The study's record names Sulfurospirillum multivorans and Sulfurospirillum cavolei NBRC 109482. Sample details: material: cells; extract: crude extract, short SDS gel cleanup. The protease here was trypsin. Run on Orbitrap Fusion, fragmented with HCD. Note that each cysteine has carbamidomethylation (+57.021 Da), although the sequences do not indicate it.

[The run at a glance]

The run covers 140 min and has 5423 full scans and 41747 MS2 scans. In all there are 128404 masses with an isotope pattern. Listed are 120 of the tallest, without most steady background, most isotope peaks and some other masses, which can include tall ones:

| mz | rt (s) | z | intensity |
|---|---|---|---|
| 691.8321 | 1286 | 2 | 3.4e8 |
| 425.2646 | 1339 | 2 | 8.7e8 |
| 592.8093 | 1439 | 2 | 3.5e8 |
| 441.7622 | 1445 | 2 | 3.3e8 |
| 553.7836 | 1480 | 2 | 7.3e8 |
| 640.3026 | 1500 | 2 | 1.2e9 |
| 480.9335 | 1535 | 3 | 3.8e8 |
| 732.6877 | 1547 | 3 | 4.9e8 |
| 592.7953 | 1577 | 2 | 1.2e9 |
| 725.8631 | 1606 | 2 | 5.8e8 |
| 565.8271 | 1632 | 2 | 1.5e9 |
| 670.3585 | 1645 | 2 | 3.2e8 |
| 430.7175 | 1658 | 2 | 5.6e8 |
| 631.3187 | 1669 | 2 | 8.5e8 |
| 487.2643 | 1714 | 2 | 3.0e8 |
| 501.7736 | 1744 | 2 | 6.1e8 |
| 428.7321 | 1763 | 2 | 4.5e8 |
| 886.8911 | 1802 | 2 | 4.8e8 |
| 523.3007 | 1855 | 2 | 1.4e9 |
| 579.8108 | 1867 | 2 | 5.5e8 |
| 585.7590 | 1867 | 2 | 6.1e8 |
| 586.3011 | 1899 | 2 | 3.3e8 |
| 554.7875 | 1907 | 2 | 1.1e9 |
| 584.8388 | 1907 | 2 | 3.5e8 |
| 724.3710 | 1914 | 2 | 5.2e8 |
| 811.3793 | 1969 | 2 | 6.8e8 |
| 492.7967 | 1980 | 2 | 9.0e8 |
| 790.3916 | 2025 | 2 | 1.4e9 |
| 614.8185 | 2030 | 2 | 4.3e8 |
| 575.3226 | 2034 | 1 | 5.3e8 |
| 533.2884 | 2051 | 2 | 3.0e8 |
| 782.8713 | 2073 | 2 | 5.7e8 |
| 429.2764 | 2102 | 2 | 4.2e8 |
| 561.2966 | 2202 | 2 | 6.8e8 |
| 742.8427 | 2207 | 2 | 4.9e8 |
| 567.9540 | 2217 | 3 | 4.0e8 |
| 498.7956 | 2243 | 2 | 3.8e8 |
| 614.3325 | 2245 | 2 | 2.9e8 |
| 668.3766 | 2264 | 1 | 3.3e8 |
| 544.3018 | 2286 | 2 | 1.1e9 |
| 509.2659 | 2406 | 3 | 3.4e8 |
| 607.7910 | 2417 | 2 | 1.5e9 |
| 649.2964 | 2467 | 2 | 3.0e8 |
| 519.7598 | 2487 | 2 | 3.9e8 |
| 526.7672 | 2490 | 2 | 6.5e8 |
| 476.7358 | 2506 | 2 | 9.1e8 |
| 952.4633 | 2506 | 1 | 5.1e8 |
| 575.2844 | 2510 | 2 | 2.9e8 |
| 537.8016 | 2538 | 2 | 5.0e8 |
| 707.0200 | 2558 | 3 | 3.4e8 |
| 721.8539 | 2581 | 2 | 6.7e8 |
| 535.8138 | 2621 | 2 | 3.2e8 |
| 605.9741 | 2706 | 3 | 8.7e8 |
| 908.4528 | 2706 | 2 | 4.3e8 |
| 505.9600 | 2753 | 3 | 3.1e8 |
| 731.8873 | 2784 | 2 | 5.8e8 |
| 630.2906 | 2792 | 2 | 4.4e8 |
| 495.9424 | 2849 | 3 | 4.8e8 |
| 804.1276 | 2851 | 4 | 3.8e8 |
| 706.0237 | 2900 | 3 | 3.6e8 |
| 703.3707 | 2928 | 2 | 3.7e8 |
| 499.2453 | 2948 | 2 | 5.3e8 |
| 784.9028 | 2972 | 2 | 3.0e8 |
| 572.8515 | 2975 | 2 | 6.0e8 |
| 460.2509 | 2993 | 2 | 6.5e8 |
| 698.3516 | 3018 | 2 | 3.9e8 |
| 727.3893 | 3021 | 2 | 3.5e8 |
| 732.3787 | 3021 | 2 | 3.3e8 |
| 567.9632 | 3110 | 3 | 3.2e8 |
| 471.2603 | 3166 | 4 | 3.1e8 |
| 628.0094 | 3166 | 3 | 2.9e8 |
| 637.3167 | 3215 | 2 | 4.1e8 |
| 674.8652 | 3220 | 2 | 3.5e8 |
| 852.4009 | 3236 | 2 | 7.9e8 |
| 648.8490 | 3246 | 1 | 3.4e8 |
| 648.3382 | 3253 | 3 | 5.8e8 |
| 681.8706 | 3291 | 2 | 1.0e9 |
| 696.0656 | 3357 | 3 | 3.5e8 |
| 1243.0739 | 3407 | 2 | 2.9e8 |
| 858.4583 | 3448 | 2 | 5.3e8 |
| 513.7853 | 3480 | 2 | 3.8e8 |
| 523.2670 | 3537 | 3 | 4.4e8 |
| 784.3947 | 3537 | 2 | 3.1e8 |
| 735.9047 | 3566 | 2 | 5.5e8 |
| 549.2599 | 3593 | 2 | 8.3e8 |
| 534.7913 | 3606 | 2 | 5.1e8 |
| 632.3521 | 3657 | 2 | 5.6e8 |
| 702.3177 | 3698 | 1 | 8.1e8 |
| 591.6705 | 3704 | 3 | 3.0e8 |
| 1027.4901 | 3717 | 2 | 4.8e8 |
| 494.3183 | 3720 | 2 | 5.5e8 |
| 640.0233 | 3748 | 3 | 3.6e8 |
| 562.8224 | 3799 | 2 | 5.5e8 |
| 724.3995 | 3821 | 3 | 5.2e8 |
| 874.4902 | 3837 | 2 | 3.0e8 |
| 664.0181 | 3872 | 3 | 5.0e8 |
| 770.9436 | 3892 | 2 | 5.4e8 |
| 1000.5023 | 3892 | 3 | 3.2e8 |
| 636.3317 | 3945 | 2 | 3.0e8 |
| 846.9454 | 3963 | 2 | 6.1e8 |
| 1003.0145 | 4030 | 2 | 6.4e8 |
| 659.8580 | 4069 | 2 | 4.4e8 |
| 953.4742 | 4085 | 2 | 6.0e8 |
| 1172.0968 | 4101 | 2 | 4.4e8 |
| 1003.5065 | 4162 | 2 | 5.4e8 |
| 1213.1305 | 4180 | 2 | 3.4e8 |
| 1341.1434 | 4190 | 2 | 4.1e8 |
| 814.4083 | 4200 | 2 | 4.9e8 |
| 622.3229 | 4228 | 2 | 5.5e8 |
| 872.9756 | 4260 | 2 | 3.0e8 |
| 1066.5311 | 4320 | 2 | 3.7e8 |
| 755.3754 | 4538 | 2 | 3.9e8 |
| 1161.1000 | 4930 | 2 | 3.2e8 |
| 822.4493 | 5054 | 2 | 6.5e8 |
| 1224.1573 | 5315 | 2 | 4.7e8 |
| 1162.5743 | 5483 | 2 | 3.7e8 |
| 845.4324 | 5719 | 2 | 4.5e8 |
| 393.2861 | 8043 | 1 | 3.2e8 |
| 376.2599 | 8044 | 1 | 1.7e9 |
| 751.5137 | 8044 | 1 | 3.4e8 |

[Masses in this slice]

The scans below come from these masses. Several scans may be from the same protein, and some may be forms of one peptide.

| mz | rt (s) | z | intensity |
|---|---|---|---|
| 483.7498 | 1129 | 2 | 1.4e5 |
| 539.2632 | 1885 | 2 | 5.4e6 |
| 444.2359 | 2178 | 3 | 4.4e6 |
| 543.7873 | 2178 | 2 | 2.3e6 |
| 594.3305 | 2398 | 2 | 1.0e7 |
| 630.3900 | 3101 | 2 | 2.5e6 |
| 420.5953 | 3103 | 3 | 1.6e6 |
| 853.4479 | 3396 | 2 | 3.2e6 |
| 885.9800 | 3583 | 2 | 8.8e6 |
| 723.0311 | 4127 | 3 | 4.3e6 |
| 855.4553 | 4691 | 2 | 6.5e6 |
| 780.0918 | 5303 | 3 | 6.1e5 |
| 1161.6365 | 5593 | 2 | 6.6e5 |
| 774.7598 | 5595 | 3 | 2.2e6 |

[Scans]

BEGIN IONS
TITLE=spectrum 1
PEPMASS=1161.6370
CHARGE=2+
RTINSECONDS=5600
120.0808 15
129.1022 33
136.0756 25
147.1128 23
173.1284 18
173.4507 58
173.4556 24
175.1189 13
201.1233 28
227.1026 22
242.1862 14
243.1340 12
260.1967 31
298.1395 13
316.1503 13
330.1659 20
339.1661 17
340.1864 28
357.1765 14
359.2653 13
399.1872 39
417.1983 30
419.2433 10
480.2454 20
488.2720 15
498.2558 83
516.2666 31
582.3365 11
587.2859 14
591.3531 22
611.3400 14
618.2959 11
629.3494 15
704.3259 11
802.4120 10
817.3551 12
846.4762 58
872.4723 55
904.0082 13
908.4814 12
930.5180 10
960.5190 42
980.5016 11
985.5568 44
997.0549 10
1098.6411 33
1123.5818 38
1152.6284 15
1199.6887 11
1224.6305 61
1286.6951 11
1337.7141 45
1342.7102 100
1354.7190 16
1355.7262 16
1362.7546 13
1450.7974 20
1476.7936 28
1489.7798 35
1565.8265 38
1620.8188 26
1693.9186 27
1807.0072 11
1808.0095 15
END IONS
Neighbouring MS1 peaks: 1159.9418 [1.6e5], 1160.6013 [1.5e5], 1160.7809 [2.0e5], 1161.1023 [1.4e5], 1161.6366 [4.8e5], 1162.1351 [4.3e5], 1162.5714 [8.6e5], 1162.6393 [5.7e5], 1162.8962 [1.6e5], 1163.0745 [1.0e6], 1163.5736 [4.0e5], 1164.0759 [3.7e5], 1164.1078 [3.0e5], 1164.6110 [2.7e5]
Proposed peptide: SIESVIKDILTYNPSATMVIK
Confidence: confident
From: UDP-glucose 6-dehydrogenase (ugd, A0AA86ANW5)
Annotation:
b5-H2O	498.2558
y11	1224.6305
y8	846.4762
b8	872.4723
y12	1337.7141
b9	985.5568
y9	960.5190
b4-H2O	399.1872
y10	1123.5818
y14	1565.8265
b10	1098.6411
y1-H2O	129.1022
b5	516.2666
y2	260.1967
b4	417.1983
b13	1476.7936
b2	201.1233
y15	1693.9186
Imm-Y	136.0756
y1	147.1128
y5	591.3531
b3	330.1659
y13	1450.7974
a2	173.1284
y16 M+1	1808.0095
parent-H2O²⁺	1152.6284
a5	488.2720
b6	629.3494
int. PSAT	357.1765
int. PSATMV	587.2859
y2-H2O	242.1862
b6-H2O	611.3400
y3	359.2653
int. ESV-H2O	298.1395
int. ESV	316.1503
y16²⁺	904.0082
b12	1362.7546
int. IE	243.1340
b11	1199.6887
y16	1807.0072
y18²⁺	997.0549
Likely co-fragmented peptide: GYGSPEIMFPSEVLIDELAEK (2+, m/z 1162.57): b7 704.3259, y8 930.5180, y12 1342.7102, y13 1489.7798, y14 1620.8188

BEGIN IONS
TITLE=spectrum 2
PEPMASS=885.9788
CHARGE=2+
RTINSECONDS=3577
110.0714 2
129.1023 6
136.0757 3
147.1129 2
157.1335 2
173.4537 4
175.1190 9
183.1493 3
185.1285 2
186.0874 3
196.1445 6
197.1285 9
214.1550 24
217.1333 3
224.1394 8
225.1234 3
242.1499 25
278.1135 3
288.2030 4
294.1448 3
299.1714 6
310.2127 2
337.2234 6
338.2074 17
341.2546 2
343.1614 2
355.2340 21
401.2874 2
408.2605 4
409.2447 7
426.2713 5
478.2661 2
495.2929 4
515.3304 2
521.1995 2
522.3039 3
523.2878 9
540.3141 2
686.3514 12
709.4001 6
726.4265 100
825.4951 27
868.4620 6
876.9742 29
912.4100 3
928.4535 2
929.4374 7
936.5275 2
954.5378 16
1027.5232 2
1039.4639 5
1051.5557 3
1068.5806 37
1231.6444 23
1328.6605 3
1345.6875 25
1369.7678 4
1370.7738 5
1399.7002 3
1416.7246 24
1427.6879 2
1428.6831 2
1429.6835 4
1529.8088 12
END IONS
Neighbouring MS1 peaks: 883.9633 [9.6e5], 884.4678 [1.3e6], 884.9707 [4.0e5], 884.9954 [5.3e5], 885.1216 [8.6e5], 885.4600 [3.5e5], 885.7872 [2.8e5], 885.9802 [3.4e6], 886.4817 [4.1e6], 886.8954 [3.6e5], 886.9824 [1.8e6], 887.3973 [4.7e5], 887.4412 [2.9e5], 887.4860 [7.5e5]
Proposed peptide: QLLANYNEVPNNLIR
Confidence: confident
From: UDP-glucose 6-dehydrogenase (ugd, A0AA86ANW5)
Annotation:
y6	726.4265
y9	1068.5806
parent-H2O²⁺	876.9742
y7	825.4951
b2	242.1499
y11	1345.6875
a2	214.1550
y12	1416.7246
y10	1231.6444
b3	355.2340
b3-NH3	338.2074
y8	954.5378
b6-NH3	686.3514
y13	1529.8088
y1	175.1190
b5-NH3	523.2878
int. VP	197.1285
b2-H2O	224.1394
b8-NH3	929.4374
b4-NH3	409.2447
y6-NH3	709.4001
int. LAN	299.1714
b3-H2O	337.2234
b4	426.2713
b4-H2O	408.2605
y2	288.2030
b2-NH3	225.1234
b5-H2O	522.3039
Imm-Y	136.0757
y9-NH3	1051.5557
y11-NH3	1328.6605
int. NY	278.1135
int. AN	186.0874
y12-NH3	1399.7002
int. LA	185.1285
b8-H2O	928.4535
int. LA-CO	157.1335
y3	401.2874
int. NYNE	521.1995
y8-H2O	936.5275
b9-H2O	1027.5232
b5	540.3141
int. NEV	343.1614
y4	515.3304

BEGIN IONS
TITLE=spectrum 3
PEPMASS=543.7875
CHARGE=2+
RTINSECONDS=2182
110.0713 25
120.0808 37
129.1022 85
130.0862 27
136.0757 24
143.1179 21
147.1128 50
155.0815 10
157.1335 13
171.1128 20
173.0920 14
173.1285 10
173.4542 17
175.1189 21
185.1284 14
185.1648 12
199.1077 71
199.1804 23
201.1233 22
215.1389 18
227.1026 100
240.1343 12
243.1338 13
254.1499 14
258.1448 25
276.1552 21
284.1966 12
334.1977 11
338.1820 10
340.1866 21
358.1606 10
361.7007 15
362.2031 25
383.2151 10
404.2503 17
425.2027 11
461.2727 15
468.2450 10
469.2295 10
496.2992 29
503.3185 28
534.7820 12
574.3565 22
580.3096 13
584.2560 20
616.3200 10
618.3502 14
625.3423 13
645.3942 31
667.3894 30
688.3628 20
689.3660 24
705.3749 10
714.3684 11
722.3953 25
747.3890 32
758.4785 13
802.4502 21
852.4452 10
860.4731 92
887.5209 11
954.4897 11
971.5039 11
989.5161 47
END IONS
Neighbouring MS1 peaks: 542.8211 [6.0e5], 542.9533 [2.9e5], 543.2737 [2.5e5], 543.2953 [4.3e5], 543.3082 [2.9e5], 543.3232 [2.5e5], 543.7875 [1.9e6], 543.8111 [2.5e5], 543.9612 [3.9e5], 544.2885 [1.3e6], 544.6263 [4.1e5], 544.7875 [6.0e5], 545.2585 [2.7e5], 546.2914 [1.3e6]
Proposed peptide: PELEDVKEK
Confidence: confident
From: UDP-glucose 6-dehydrogenase (ugd, A0AA86ANW5)
Annotation:
b2	227.1026
y7	860.4731
y1-H2O	129.1022
a2	199.1077
y1	147.1128
y8	989.5161
y6	747.3890
y4	503.3185
y1-NH3	130.0862
y2-H2O	258.1448
b3	340.1866
y2	276.1552
b5	584.2560
int. EL-CO	215.1389
y3	404.2503
y5	618.3502
int. EL	243.1338
parent-H2O²⁺	534.7820
y8-H2O	971.5039
int. LED	358.1606
b4	469.2295

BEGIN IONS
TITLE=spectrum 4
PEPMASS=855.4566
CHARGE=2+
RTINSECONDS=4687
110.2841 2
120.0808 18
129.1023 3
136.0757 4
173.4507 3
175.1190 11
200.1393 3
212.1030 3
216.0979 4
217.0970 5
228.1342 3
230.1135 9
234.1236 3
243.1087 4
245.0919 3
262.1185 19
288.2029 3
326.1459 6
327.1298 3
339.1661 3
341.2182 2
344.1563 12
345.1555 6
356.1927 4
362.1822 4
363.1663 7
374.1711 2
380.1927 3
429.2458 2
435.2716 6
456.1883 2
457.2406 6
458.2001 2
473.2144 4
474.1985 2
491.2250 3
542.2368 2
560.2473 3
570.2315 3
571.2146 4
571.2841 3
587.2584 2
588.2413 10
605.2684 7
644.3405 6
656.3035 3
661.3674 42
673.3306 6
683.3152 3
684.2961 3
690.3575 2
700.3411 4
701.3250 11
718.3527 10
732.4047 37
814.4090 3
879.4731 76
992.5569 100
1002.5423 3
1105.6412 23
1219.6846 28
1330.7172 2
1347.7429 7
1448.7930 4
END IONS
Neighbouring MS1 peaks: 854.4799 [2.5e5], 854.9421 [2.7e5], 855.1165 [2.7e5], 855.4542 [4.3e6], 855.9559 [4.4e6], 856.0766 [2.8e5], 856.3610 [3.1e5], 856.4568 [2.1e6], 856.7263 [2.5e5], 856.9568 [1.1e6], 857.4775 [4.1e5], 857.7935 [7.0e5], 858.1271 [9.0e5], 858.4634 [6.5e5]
Proposed peptide: FNTQNIIFAPEFLR
Confidence: confident
From: UDP-glucose 6-dehydrogenase (ugd, A0AA86ANW5)
Annotation:
y8	992.5569
y7	879.4731
y5	661.3674
y6	732.4047
y10	1219.6846
y9	1105.6412
b2	262.1185
Imm-F	120.0808
int. NTQ	344.1563
y1	175.1190
b6-NH3	701.3250
b6	718.3527
b5-NH3	588.2413
int. TQ	230.1135
b3	363.1663
b5	605.2684
y11	1347.7429
b3-H2O	345.1555
y3	435.2716
int. TQNI	457.2406
y5-NH3	644.3405
int. NTQ-H2O	326.1459
y12	1448.7930
int. QNI	356.1927
int. QN	243.1087
b6-H2O	700.3411
b4-H2O	473.2144
int. NT	216.0979
b4	491.2250
int. NI	228.1342
b2-NH3	245.0919
int. TQ-H2O	212.1030
int. NI-CO	200.1393
b7-NH3	814.4090
a2	234.1236
y2	288.2029
b5-H2O	587.2584
y11-NH3	1330.7172
int. NTQN	458.2001
int. NII	341.2182
a6	690.3575
int. PEF	374.1711
b4-NH3	474.1985

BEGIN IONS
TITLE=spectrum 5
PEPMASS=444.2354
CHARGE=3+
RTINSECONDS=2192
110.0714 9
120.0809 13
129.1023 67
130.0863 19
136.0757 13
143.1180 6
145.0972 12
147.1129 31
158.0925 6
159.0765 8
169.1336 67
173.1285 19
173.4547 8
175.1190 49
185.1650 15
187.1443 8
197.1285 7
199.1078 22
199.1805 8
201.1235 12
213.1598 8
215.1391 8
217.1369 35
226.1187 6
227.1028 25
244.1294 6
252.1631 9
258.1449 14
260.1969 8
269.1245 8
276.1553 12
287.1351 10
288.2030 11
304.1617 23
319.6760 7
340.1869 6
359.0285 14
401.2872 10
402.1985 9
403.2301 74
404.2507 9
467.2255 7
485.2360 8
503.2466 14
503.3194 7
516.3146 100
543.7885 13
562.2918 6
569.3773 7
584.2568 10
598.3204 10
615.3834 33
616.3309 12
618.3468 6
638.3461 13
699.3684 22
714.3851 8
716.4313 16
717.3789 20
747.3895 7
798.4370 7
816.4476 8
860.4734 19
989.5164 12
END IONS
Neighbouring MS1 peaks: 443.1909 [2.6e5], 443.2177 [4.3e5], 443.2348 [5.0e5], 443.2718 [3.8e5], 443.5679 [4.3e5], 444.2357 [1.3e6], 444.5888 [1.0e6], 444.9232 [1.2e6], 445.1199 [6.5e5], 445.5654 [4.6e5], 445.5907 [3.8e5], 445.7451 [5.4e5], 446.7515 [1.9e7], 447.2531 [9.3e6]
Relative to scan 3, the neutral mass is about 244.12 Da heavier. The two peak together, so the shorter may have broken off the longer in the ion source. Shared peaks include scan 3's y1, y2, y3, y4, y5, y6, y7 and y8.
Proposed peptide: LMPELEDVKEK
Confidence: confident
From: UDP-glucose 6-dehydrogenase (ugd, A0AA86ANW5)
Annotation:
y1-H2O	129.1023
a2	217.1369
y1	147.1129
y1-NH3	130.0863
y7	860.4734
y2-H2O	258.1449
y9²⁺	543.7885
y2	276.1553
y8	989.5164
y4²⁺	252.1631
y3	404.2507
y6	747.3895
y4	503.3194
y5	618.3468

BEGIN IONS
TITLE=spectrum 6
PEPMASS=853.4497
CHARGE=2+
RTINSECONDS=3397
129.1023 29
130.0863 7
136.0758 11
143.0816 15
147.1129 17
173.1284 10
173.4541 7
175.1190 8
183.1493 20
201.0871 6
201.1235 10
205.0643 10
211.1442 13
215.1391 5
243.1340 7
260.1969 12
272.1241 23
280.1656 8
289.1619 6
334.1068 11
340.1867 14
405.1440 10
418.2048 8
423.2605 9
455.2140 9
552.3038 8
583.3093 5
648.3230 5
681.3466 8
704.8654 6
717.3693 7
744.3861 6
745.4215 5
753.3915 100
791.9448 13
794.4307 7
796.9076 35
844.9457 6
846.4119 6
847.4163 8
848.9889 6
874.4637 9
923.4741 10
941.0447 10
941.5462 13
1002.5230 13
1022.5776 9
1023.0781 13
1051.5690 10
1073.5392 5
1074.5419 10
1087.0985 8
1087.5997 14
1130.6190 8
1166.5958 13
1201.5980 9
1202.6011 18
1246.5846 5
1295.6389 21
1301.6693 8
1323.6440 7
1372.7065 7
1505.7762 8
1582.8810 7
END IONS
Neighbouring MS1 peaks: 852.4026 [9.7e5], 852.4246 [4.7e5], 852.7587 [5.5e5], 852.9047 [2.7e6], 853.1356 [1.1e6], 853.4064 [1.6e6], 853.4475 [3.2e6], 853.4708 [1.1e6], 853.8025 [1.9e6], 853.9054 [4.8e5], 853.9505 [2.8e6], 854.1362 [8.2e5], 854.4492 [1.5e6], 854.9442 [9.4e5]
Proposed peptide: ISPIEDKEIEEYLK
Confidence: confident
From: UDP-glucose 6-dehydrogenase (ugd, A0AA86ANW5)
Annotation:
y12²⁺	753.3915
y13²⁺	796.9076
y1-H2O	129.1023
y10	1295.6389
int. PI-CO	183.1493
y1	147.1129
int. PIE	340.1867
int. PI	211.1442
y9	1166.5958
y2	260.1969
Imm-Y	136.0758
a2	173.1284
b2	201.1235
y8	1051.5690
y7	923.4741
int. PIED	455.2140
y3	423.2605
y4	552.3038
y5	681.3466
b3-H2O	280.1656
y12	1505.7762
y1-NH3	130.0863
int. IE	243.1340
y6	794.4307
y11²⁺	704.8654
y12-H2O²⁺	744.3861
int. PIEDK	583.3093
int. IE-CO	215.1391
y10²⁺	648.3230

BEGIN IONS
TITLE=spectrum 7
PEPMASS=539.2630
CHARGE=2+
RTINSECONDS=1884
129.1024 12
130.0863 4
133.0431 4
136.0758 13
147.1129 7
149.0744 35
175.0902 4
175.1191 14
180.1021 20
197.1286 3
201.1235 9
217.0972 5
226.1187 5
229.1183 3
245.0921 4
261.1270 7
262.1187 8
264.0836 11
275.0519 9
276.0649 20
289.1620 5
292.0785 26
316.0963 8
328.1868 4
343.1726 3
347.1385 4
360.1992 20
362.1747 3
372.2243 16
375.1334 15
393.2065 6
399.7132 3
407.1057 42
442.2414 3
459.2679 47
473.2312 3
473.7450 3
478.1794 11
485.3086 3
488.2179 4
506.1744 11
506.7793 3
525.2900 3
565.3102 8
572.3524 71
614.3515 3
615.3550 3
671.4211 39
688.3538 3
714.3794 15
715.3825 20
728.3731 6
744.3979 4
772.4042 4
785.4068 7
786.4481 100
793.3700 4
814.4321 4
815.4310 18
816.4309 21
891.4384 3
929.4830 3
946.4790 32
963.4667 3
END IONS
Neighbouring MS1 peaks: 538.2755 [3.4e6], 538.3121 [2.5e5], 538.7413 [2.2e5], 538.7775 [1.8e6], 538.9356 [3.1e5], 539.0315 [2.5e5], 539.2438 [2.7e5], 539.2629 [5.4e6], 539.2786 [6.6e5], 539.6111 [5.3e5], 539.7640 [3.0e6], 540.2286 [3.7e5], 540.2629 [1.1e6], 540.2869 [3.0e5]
Proposed peptide: MCDVIVANR
Confidence: confident
From: UDP-glucose 6-dehydrogenase (ugd, A0AA86ANW5)
Annotation:
y7	786.4481
y5	572.3524
y4	459.2679
b3	407.1057
y6	671.4211
y8	946.4790
b2	292.0785
int. CD	276.0649
y3	360.1992
int. CDV	375.1334
y1	175.1191
a2	264.0836
a4	478.1794
b4	506.1744
y2	289.1620
Imm-C(cam)	133.0431
int. CDVI	488.2179
int. DVI	328.1868
y3-NH3	343.1726
y4-NH3	442.2414
y8²⁺	473.7450

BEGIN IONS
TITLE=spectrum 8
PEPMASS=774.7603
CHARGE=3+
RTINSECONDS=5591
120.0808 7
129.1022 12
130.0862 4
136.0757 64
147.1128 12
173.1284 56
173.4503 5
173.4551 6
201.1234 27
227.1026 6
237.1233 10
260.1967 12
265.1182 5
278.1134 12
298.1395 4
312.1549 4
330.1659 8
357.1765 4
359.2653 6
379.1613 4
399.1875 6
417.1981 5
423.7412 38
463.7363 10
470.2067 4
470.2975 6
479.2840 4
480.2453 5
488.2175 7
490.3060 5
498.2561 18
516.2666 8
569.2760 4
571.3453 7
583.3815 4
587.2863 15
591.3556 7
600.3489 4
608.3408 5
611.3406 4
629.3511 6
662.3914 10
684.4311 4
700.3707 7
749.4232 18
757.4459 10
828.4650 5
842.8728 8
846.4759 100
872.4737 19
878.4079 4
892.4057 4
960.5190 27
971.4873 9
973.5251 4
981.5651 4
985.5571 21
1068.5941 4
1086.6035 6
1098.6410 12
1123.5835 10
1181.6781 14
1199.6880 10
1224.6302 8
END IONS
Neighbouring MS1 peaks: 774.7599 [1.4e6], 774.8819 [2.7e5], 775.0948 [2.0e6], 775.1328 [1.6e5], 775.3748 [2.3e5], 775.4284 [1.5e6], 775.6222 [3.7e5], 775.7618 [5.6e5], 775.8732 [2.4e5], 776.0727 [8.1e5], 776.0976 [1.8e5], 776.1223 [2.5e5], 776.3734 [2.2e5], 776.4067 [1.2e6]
Same neutral mass as scan 1, at another charge and at about the same time. Recurring here: that scan's y1, y2, y3, y5, y8, y9, y10 and y11.
Proposed peptide: SIESVIKDILTYNPSATMVIK
Confidence: confident
From: UDP-glucose 6-dehydrogenase (ugd, A0AA86ANW5)
Annotation:
y8	846.4759
Imm-Y	136.0757
a2	173.1284
y8²⁺	423.7412
y9	960.5190
b2	201.1234
b9	985.5571
b8	872.4737
b5-H2O	498.2561
y7	749.4232
int. PSATMV	587.2863
b11-H2O	1181.6781
y1-H2O	129.1022
b10	1098.6410
int. YN	278.1134
y2	260.1967
y1	147.1128
b11	1199.6880
b7	757.4459
y10	1123.5835
int. TY-CO	237.1233
y6	662.3914
b5	516.2666
b3	330.1659
y11	1224.6302
y5	591.3556
int. PSATM	488.2175
y3	359.2653
b4-H2O	399.1875
int. IKDI	470.2975
b6	629.3511
b4	417.1981
y4	490.3060
int. TY	265.1182
y8-H2O	828.4650
b6-H2O	611.3406
int. TYN	379.1613
y1-NH3	130.0862
int. PSAT	357.1765
b11²⁺	600.3489
b3-H2O	312.1549

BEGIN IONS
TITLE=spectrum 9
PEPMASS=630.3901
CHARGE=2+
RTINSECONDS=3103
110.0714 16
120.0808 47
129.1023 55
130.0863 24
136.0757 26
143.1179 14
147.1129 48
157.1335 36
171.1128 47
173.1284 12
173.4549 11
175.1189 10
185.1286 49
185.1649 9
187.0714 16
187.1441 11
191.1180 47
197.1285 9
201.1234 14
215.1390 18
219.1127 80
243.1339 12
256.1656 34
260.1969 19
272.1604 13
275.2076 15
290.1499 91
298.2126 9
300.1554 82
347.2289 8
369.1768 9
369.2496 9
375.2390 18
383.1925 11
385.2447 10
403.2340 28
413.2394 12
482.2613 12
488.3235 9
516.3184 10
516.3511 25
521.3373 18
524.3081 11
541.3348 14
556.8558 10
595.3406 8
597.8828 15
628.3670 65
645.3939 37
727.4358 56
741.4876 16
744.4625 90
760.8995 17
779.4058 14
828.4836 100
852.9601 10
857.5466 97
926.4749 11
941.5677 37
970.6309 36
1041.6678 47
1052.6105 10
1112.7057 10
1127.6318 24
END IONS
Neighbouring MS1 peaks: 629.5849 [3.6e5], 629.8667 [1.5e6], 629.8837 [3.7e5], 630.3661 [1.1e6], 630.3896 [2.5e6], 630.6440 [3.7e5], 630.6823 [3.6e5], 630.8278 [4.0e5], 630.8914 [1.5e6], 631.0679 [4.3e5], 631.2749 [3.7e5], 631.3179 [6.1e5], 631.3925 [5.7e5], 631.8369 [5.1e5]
Proposed peptide: FAALLVEGALKK
Confidence: confident
From: UDP-glucose 6-dehydrogenase (ugd, A0AA86ANW5)
Annotation:
y8	857.5466
b3	290.1499
y7	744.4625
b2	219.1127
y6-NH3	628.3670
y7-NH3	727.4358
y1-H2O	129.1023
y1	147.1129
Imm-F	120.0808
y10	1041.6678
a2	191.1180
y6	645.3939
y9	970.6309
b4	403.2340
y5	516.3511
y1-NH3	130.0863
a4	375.2390
y10²⁺	521.3373
int. EG	187.0714
y2	275.2076
y11²⁺	556.8558
b5	516.3184
y11	1112.7057
a5	488.3235
int. ALL	298.2126
Likely co-fragmented peptide: LAALAEMHSSHPIALSIK (3+, m/z 630.35): b2 185.1286, b3 256.1656, y2 260.1969, y3 347.2289, b4 369.2496, y7 741.4876, y10 1052.6105

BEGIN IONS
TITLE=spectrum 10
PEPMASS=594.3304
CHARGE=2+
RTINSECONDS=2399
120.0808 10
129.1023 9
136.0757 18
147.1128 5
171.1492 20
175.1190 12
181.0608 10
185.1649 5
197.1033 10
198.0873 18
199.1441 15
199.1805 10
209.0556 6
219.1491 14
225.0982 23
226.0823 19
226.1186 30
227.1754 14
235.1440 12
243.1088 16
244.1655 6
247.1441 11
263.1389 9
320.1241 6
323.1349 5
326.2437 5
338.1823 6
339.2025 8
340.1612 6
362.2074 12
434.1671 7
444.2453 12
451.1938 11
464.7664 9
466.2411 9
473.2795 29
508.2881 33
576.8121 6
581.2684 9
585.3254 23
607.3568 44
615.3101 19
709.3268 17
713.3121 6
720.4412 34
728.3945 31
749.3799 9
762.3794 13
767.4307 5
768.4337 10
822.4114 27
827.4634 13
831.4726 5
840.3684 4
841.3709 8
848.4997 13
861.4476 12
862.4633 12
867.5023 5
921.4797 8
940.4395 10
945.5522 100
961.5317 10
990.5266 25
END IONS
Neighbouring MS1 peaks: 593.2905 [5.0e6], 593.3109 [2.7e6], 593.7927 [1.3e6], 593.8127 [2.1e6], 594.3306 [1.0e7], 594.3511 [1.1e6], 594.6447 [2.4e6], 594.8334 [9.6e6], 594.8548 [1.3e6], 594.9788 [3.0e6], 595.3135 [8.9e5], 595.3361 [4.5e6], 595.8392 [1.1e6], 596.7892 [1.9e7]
Proposed peptide: QNPQIVGIYR
Confidence: confident
From: UDP-glucose 6-dehydrogenase (ugd, A0AA86ANW5)
Annotation:
y8	945.5522
y5	607.3568
y6	720.4412
y4	508.2881
int. PQ	226.1186
y8²⁺	473.2795
parent-H2O²⁺	585.3254
b2-H2O	225.0982
b2-NH3	226.0823
Imm-Y	136.0757
b2	243.1088
y7	848.4997
y1	175.1190
b4-NH3	451.1938
y8-NH3²⁺	464.7664
int. PQI	339.2025
y2	338.1823
b3	340.1612
b3-NH3	323.1349
y7-NH3	831.4726

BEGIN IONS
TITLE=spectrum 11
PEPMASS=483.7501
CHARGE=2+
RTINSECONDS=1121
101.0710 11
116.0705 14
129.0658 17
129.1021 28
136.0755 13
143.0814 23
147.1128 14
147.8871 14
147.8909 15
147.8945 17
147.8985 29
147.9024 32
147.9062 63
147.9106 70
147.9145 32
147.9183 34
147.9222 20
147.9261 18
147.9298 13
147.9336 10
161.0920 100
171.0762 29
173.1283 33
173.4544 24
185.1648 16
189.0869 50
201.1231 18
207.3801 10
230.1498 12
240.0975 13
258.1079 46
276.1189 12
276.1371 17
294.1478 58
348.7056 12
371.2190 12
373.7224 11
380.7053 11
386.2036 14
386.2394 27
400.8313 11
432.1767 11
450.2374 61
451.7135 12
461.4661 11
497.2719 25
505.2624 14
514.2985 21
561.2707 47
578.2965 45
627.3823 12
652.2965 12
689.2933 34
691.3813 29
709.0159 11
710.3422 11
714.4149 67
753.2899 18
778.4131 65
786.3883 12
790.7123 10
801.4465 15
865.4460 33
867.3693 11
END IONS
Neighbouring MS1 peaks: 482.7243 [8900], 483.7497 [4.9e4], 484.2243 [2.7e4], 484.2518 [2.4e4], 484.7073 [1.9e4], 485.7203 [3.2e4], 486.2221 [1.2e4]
Proposed peptide: TSSIQGVM[Oxidation]K
Confidence: confident
From: UDP-glucose 6-dehydrogenase (ugd, A0AA86ANW5)
Annotation:
a2	161.0920
y7-CH4SO	714.4149
y7	778.4131
y4	450.2374
y2	294.1478
b2	189.0869
y5-NH3	561.2707
b3-H2O	258.1079
y5	578.2965
y8	865.4460
y6	691.3813
b2-H2O	171.0762
y1-H2O	129.1021
y4-CH4SO	386.2394
y5-CH4SO	514.2985
y2-H2O	276.1371
y8-CH4SO	801.4465
y1	147.1128
int. SIQG	386.2036
y2-CH4SO	230.1498
y6-CH4SO	627.3823
b3	276.1189
y7-H2O²⁺	380.7053
Imm-Q	101.0710

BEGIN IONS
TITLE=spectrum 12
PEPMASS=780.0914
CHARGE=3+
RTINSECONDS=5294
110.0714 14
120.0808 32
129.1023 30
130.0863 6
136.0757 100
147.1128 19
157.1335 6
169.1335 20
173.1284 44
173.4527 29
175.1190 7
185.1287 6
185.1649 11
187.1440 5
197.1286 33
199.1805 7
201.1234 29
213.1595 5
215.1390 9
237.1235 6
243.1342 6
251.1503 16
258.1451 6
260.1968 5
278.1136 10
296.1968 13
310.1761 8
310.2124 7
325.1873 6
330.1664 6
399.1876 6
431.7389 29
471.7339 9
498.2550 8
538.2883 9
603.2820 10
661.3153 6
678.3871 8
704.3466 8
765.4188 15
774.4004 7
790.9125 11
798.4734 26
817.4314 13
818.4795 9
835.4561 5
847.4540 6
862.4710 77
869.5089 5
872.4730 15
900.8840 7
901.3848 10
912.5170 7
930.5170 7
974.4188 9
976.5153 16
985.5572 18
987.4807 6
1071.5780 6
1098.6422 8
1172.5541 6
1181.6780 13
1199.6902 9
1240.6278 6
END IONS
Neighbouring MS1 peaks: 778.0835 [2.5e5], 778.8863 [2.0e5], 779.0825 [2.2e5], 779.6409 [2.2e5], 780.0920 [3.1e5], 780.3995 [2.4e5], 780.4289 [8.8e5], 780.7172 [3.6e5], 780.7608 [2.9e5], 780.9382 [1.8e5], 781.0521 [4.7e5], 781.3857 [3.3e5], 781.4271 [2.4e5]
Relative to scan 1, the neutral mass is about 15.99 Da heavier. Shared peaks include that scan's b2, b3, b8, b9, b10, b11, y1 and y2. Moved by the same mass: that scan's y8 to 862.4710, y9 to 976.5153, y11 to 1240.6278.
Proposed peptide: SIESVIKDILTYNPSATM[Oxidation]VIK
Confidence: confident
From: UDP-glucose 6-dehydrogenase (ugd, A0AA86ANW5)
Annotation:
Imm-Y	136.0757
y8	862.4710
a2	173.1284
int. LT-H2O	197.1286
y1-H2O	129.1023
y8²⁺	431.7389
b2	201.1234
y8-CH4SO	798.4734
y1	147.1128
b9	985.5572
y9	976.5153
y7	765.4188
b8	872.4730
b11-H2O	1181.6780
int. VI-CO	185.1649
int. PSATM[Oxidation]V	603.2820
b11	1199.6902
int. LT	215.1390
b10	1098.6422
b5-H2O	498.2550
y6	678.3871
y9-CH4SO	912.5170
y1-NH3	130.0863
b4-H2O	399.1876
b3	330.1664
y11	1240.6278
int. IE	243.1342
int. LT-CO	187.1440
int. VI	213.1595
y2	260.1968
Likely co-fragmented peptide: GYGSPEIM[Oxidation]FPSEVLIDELAEK (3+, m/z 780.72): b3 278.1136, y6 704.3466, y7 817.4314, y8 930.5170

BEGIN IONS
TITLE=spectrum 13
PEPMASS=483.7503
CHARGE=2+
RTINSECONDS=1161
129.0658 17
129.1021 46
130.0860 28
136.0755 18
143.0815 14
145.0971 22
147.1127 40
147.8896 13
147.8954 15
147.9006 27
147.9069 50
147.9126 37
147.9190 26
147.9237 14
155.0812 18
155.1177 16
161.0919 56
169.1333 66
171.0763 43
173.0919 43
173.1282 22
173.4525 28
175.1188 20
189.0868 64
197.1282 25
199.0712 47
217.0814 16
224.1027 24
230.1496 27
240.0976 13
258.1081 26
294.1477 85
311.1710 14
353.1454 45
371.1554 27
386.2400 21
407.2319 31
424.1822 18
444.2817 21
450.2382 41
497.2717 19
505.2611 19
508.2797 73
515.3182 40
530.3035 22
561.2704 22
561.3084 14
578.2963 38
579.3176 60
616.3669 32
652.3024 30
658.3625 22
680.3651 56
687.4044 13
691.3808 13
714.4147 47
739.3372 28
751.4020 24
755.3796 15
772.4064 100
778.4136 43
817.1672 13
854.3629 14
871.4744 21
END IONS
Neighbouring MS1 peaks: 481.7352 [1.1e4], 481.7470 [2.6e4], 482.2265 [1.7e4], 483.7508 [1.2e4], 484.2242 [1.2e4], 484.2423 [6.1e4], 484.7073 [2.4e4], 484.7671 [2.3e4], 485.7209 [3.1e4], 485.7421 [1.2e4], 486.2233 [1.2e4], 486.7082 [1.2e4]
Same precursor as scan 11. The peaks in common include scan 11's b2, y1, y2, y4, y5, y6 and y7.
Proposed peptide: TSSIQGVM[Oxidation]K
Confidence: confident
From: UDP-glucose 6-dehydrogenase (ugd, A0AA86ANW5)
Annotation:
y2	294.1477
b2	189.0868
a2	161.0919
y7-CH4SO	714.4147
y1-H2O	129.1021
b2-H2O	171.0763
y7	778.4136
y4	450.2382
y1	147.1127
y5	578.2963
y1-NH3	130.0860
y2-CH4SO	230.1496
b3-H2O	258.1081
y5-NH3	561.2704
y4-CH4SO	386.2400
y6	691.3808

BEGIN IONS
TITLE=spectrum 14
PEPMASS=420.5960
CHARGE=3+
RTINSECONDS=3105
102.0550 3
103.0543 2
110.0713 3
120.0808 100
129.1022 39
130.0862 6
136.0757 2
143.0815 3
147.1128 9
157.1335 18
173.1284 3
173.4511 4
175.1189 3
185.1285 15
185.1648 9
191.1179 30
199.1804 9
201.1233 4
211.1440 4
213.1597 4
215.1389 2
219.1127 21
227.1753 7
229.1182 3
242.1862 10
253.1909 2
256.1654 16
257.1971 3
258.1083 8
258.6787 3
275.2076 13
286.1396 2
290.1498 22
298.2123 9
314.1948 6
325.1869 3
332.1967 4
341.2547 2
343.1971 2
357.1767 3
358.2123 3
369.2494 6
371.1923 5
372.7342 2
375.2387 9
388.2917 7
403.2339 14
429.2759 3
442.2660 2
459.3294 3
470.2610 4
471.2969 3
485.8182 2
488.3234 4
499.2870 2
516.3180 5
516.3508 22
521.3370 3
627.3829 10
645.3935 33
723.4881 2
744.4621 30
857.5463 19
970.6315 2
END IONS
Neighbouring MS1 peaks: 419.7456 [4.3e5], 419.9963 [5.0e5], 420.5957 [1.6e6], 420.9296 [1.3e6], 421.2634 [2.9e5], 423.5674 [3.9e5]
The same neutral mass as scan 9, in a different charge state and at about the same time. Shared peaks include scan 9's y1, y2, y5, y6, y7, y8, y9 and y10²⁺.
Proposed peptide: FAALLVEGALKK
Confidence: confident
From: UDP-glucose 6-dehydrogenase (ugd, A0AA86ANW5)
Annotation:
Imm-F	120.0808
y1-H2O	129.1022
y6	645.3935
a2	191.1179
y7	744.4621
b3	290.1498
y5	516.3508
b2	219.1127
y8	857.5463
int. AL-CO	157.1335
int. AAL	256.1654
int. AL	185.1285
b4	403.2339
y2	275.2076
y6-H2O	627.3829
int. LK	242.1862
int. LL-CO	199.1804
y1	147.1128
a4	375.2387
int. LV-CO	185.1648
int. ALL	298.2123
int. EGA	258.1083
int. LL	227.1753
y3	388.2917
int. AALL	369.2494
y6-H2O²⁺	314.1948
y1-NH3	130.0862
int. EGAL	371.1923
b5	516.3180
int. LV	213.1597
a5	488.3234
int. VE-CO	201.1233
int. VEGA	357.1767
int. AA	143.0815
y2-H2O	257.1971
y8²⁺	429.2759
y4	459.3294
int. VE	229.1182
y10²⁺	521.3370
Imm-E	102.0550
y5²⁺	258.6787
y9²⁺	485.8182
y7²⁺	372.7342
y9	970.6315
int. VEG	286.1396

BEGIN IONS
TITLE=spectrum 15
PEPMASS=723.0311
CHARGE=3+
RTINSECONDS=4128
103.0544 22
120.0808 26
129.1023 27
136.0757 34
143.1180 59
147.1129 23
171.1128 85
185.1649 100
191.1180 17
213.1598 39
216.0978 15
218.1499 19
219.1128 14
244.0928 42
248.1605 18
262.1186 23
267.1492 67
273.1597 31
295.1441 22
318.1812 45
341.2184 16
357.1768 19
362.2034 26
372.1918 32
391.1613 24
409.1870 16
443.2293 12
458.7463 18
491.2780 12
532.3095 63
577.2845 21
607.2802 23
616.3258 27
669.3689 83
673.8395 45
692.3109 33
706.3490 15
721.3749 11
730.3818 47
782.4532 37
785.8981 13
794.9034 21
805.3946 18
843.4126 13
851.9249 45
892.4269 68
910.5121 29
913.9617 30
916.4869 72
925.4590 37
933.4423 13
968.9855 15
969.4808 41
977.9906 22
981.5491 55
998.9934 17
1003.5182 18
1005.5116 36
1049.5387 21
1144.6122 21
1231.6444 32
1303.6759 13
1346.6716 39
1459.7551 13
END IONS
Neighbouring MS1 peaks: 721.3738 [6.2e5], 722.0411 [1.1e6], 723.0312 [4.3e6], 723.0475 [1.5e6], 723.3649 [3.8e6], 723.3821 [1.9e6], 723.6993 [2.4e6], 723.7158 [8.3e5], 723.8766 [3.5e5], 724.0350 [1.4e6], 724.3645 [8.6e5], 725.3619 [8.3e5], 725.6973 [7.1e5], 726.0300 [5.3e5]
Proposed peptide: VAFFNELDSYAQIHGLNTK
Confidence: confident
From: UDP-glucose 6-dehydrogenase (ugd, A0AA86ANW5)
Annotation:
b2	171.1128
y6	669.3689
int. FF-CO	267.1492
y5	532.3095
a2	143.1180
y9	981.5491
y13²⁺	730.3818
y12²⁺	673.8395
b3	318.1812
y15²⁺	851.9249
int. NE	244.0928
y12	1346.6716
y7	782.4532
y16²⁺	925.4590
Imm-Y	136.0757
y11	1231.6444
y8	910.5121
y11²⁺	616.3258
y1-H2O	129.1023
y3	362.2034
Imm-F	120.0808
int. FNE	391.1613
int. FN	262.1186
y1	147.1129
int. FF	295.1441
y10	1144.6122
y14²⁺	794.9034
int. NEL	357.1768
y2	248.1605
int. AF-CO	191.1180
y17²⁺	998.9934
int. FFN	409.1870
int. NT	216.0978
int. AF	219.1128
y13	1459.7551
y14-H2O²⁺	785.8981
y15-NH3²⁺	843.4126
y9²⁺	491.2780
y13-H2O²⁺	721.3749
Likely co-fragmented peptide: LVQAEVSHANILSIDTEEAK (3+, m/z 723.05): b2 213.1598, y2 218.1499, b3 341.2184, y5 577.2845, y6 692.3109, y7 805.3946, y8 892.4269, y9 1005.5116, b10 1049.5387, y12 1303.6759

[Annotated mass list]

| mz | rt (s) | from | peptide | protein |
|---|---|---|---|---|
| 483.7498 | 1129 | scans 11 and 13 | TSSIQGVM[Oxidation]K | ugd |
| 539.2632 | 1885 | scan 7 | MCDVIVANR | ugd |
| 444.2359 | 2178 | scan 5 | LMPELEDVKEK | ugd |
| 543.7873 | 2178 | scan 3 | PELEDVKEK | ugd |
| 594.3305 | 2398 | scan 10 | QNPQIVGIYR | ugd |
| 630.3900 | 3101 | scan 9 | FAALLVEGALKK | ugd |
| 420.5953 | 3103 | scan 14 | FAALLVEGALKK | ugd |
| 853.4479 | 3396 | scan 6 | ISPIEDKEIEEYLK | ugd |
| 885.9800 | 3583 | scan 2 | QLLANYNEVPNNLIR | ugd |
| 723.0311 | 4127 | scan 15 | VAFFNELDSYAQIHGLNTK | ugd |
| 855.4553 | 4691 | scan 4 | FNTQNIIFAPEFLR | ugd |
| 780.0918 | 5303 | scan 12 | SIESVIKDILTYNPSATM[Oxidation]VIK | ugd |
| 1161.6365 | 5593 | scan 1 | SIESVIKDILTYNPSATMVIK | ugd |
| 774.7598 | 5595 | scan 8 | SIESVIKDILTYNPSATMVIK | ugd |

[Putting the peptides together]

- Scans 1, 2, 3, 4, 5, 6, 7, 8, 9, 10, 11, 12, 13, 14 and 15: 11 peptides of UDP-glucose 6-dehydrogenase (ugd, A0AA86ANW5). These scans cover residues 42-55, 96-116, 131-144, 170-181, 208-226, 260-274, 294-303, 315-323 and 359-378 of its 388 residues.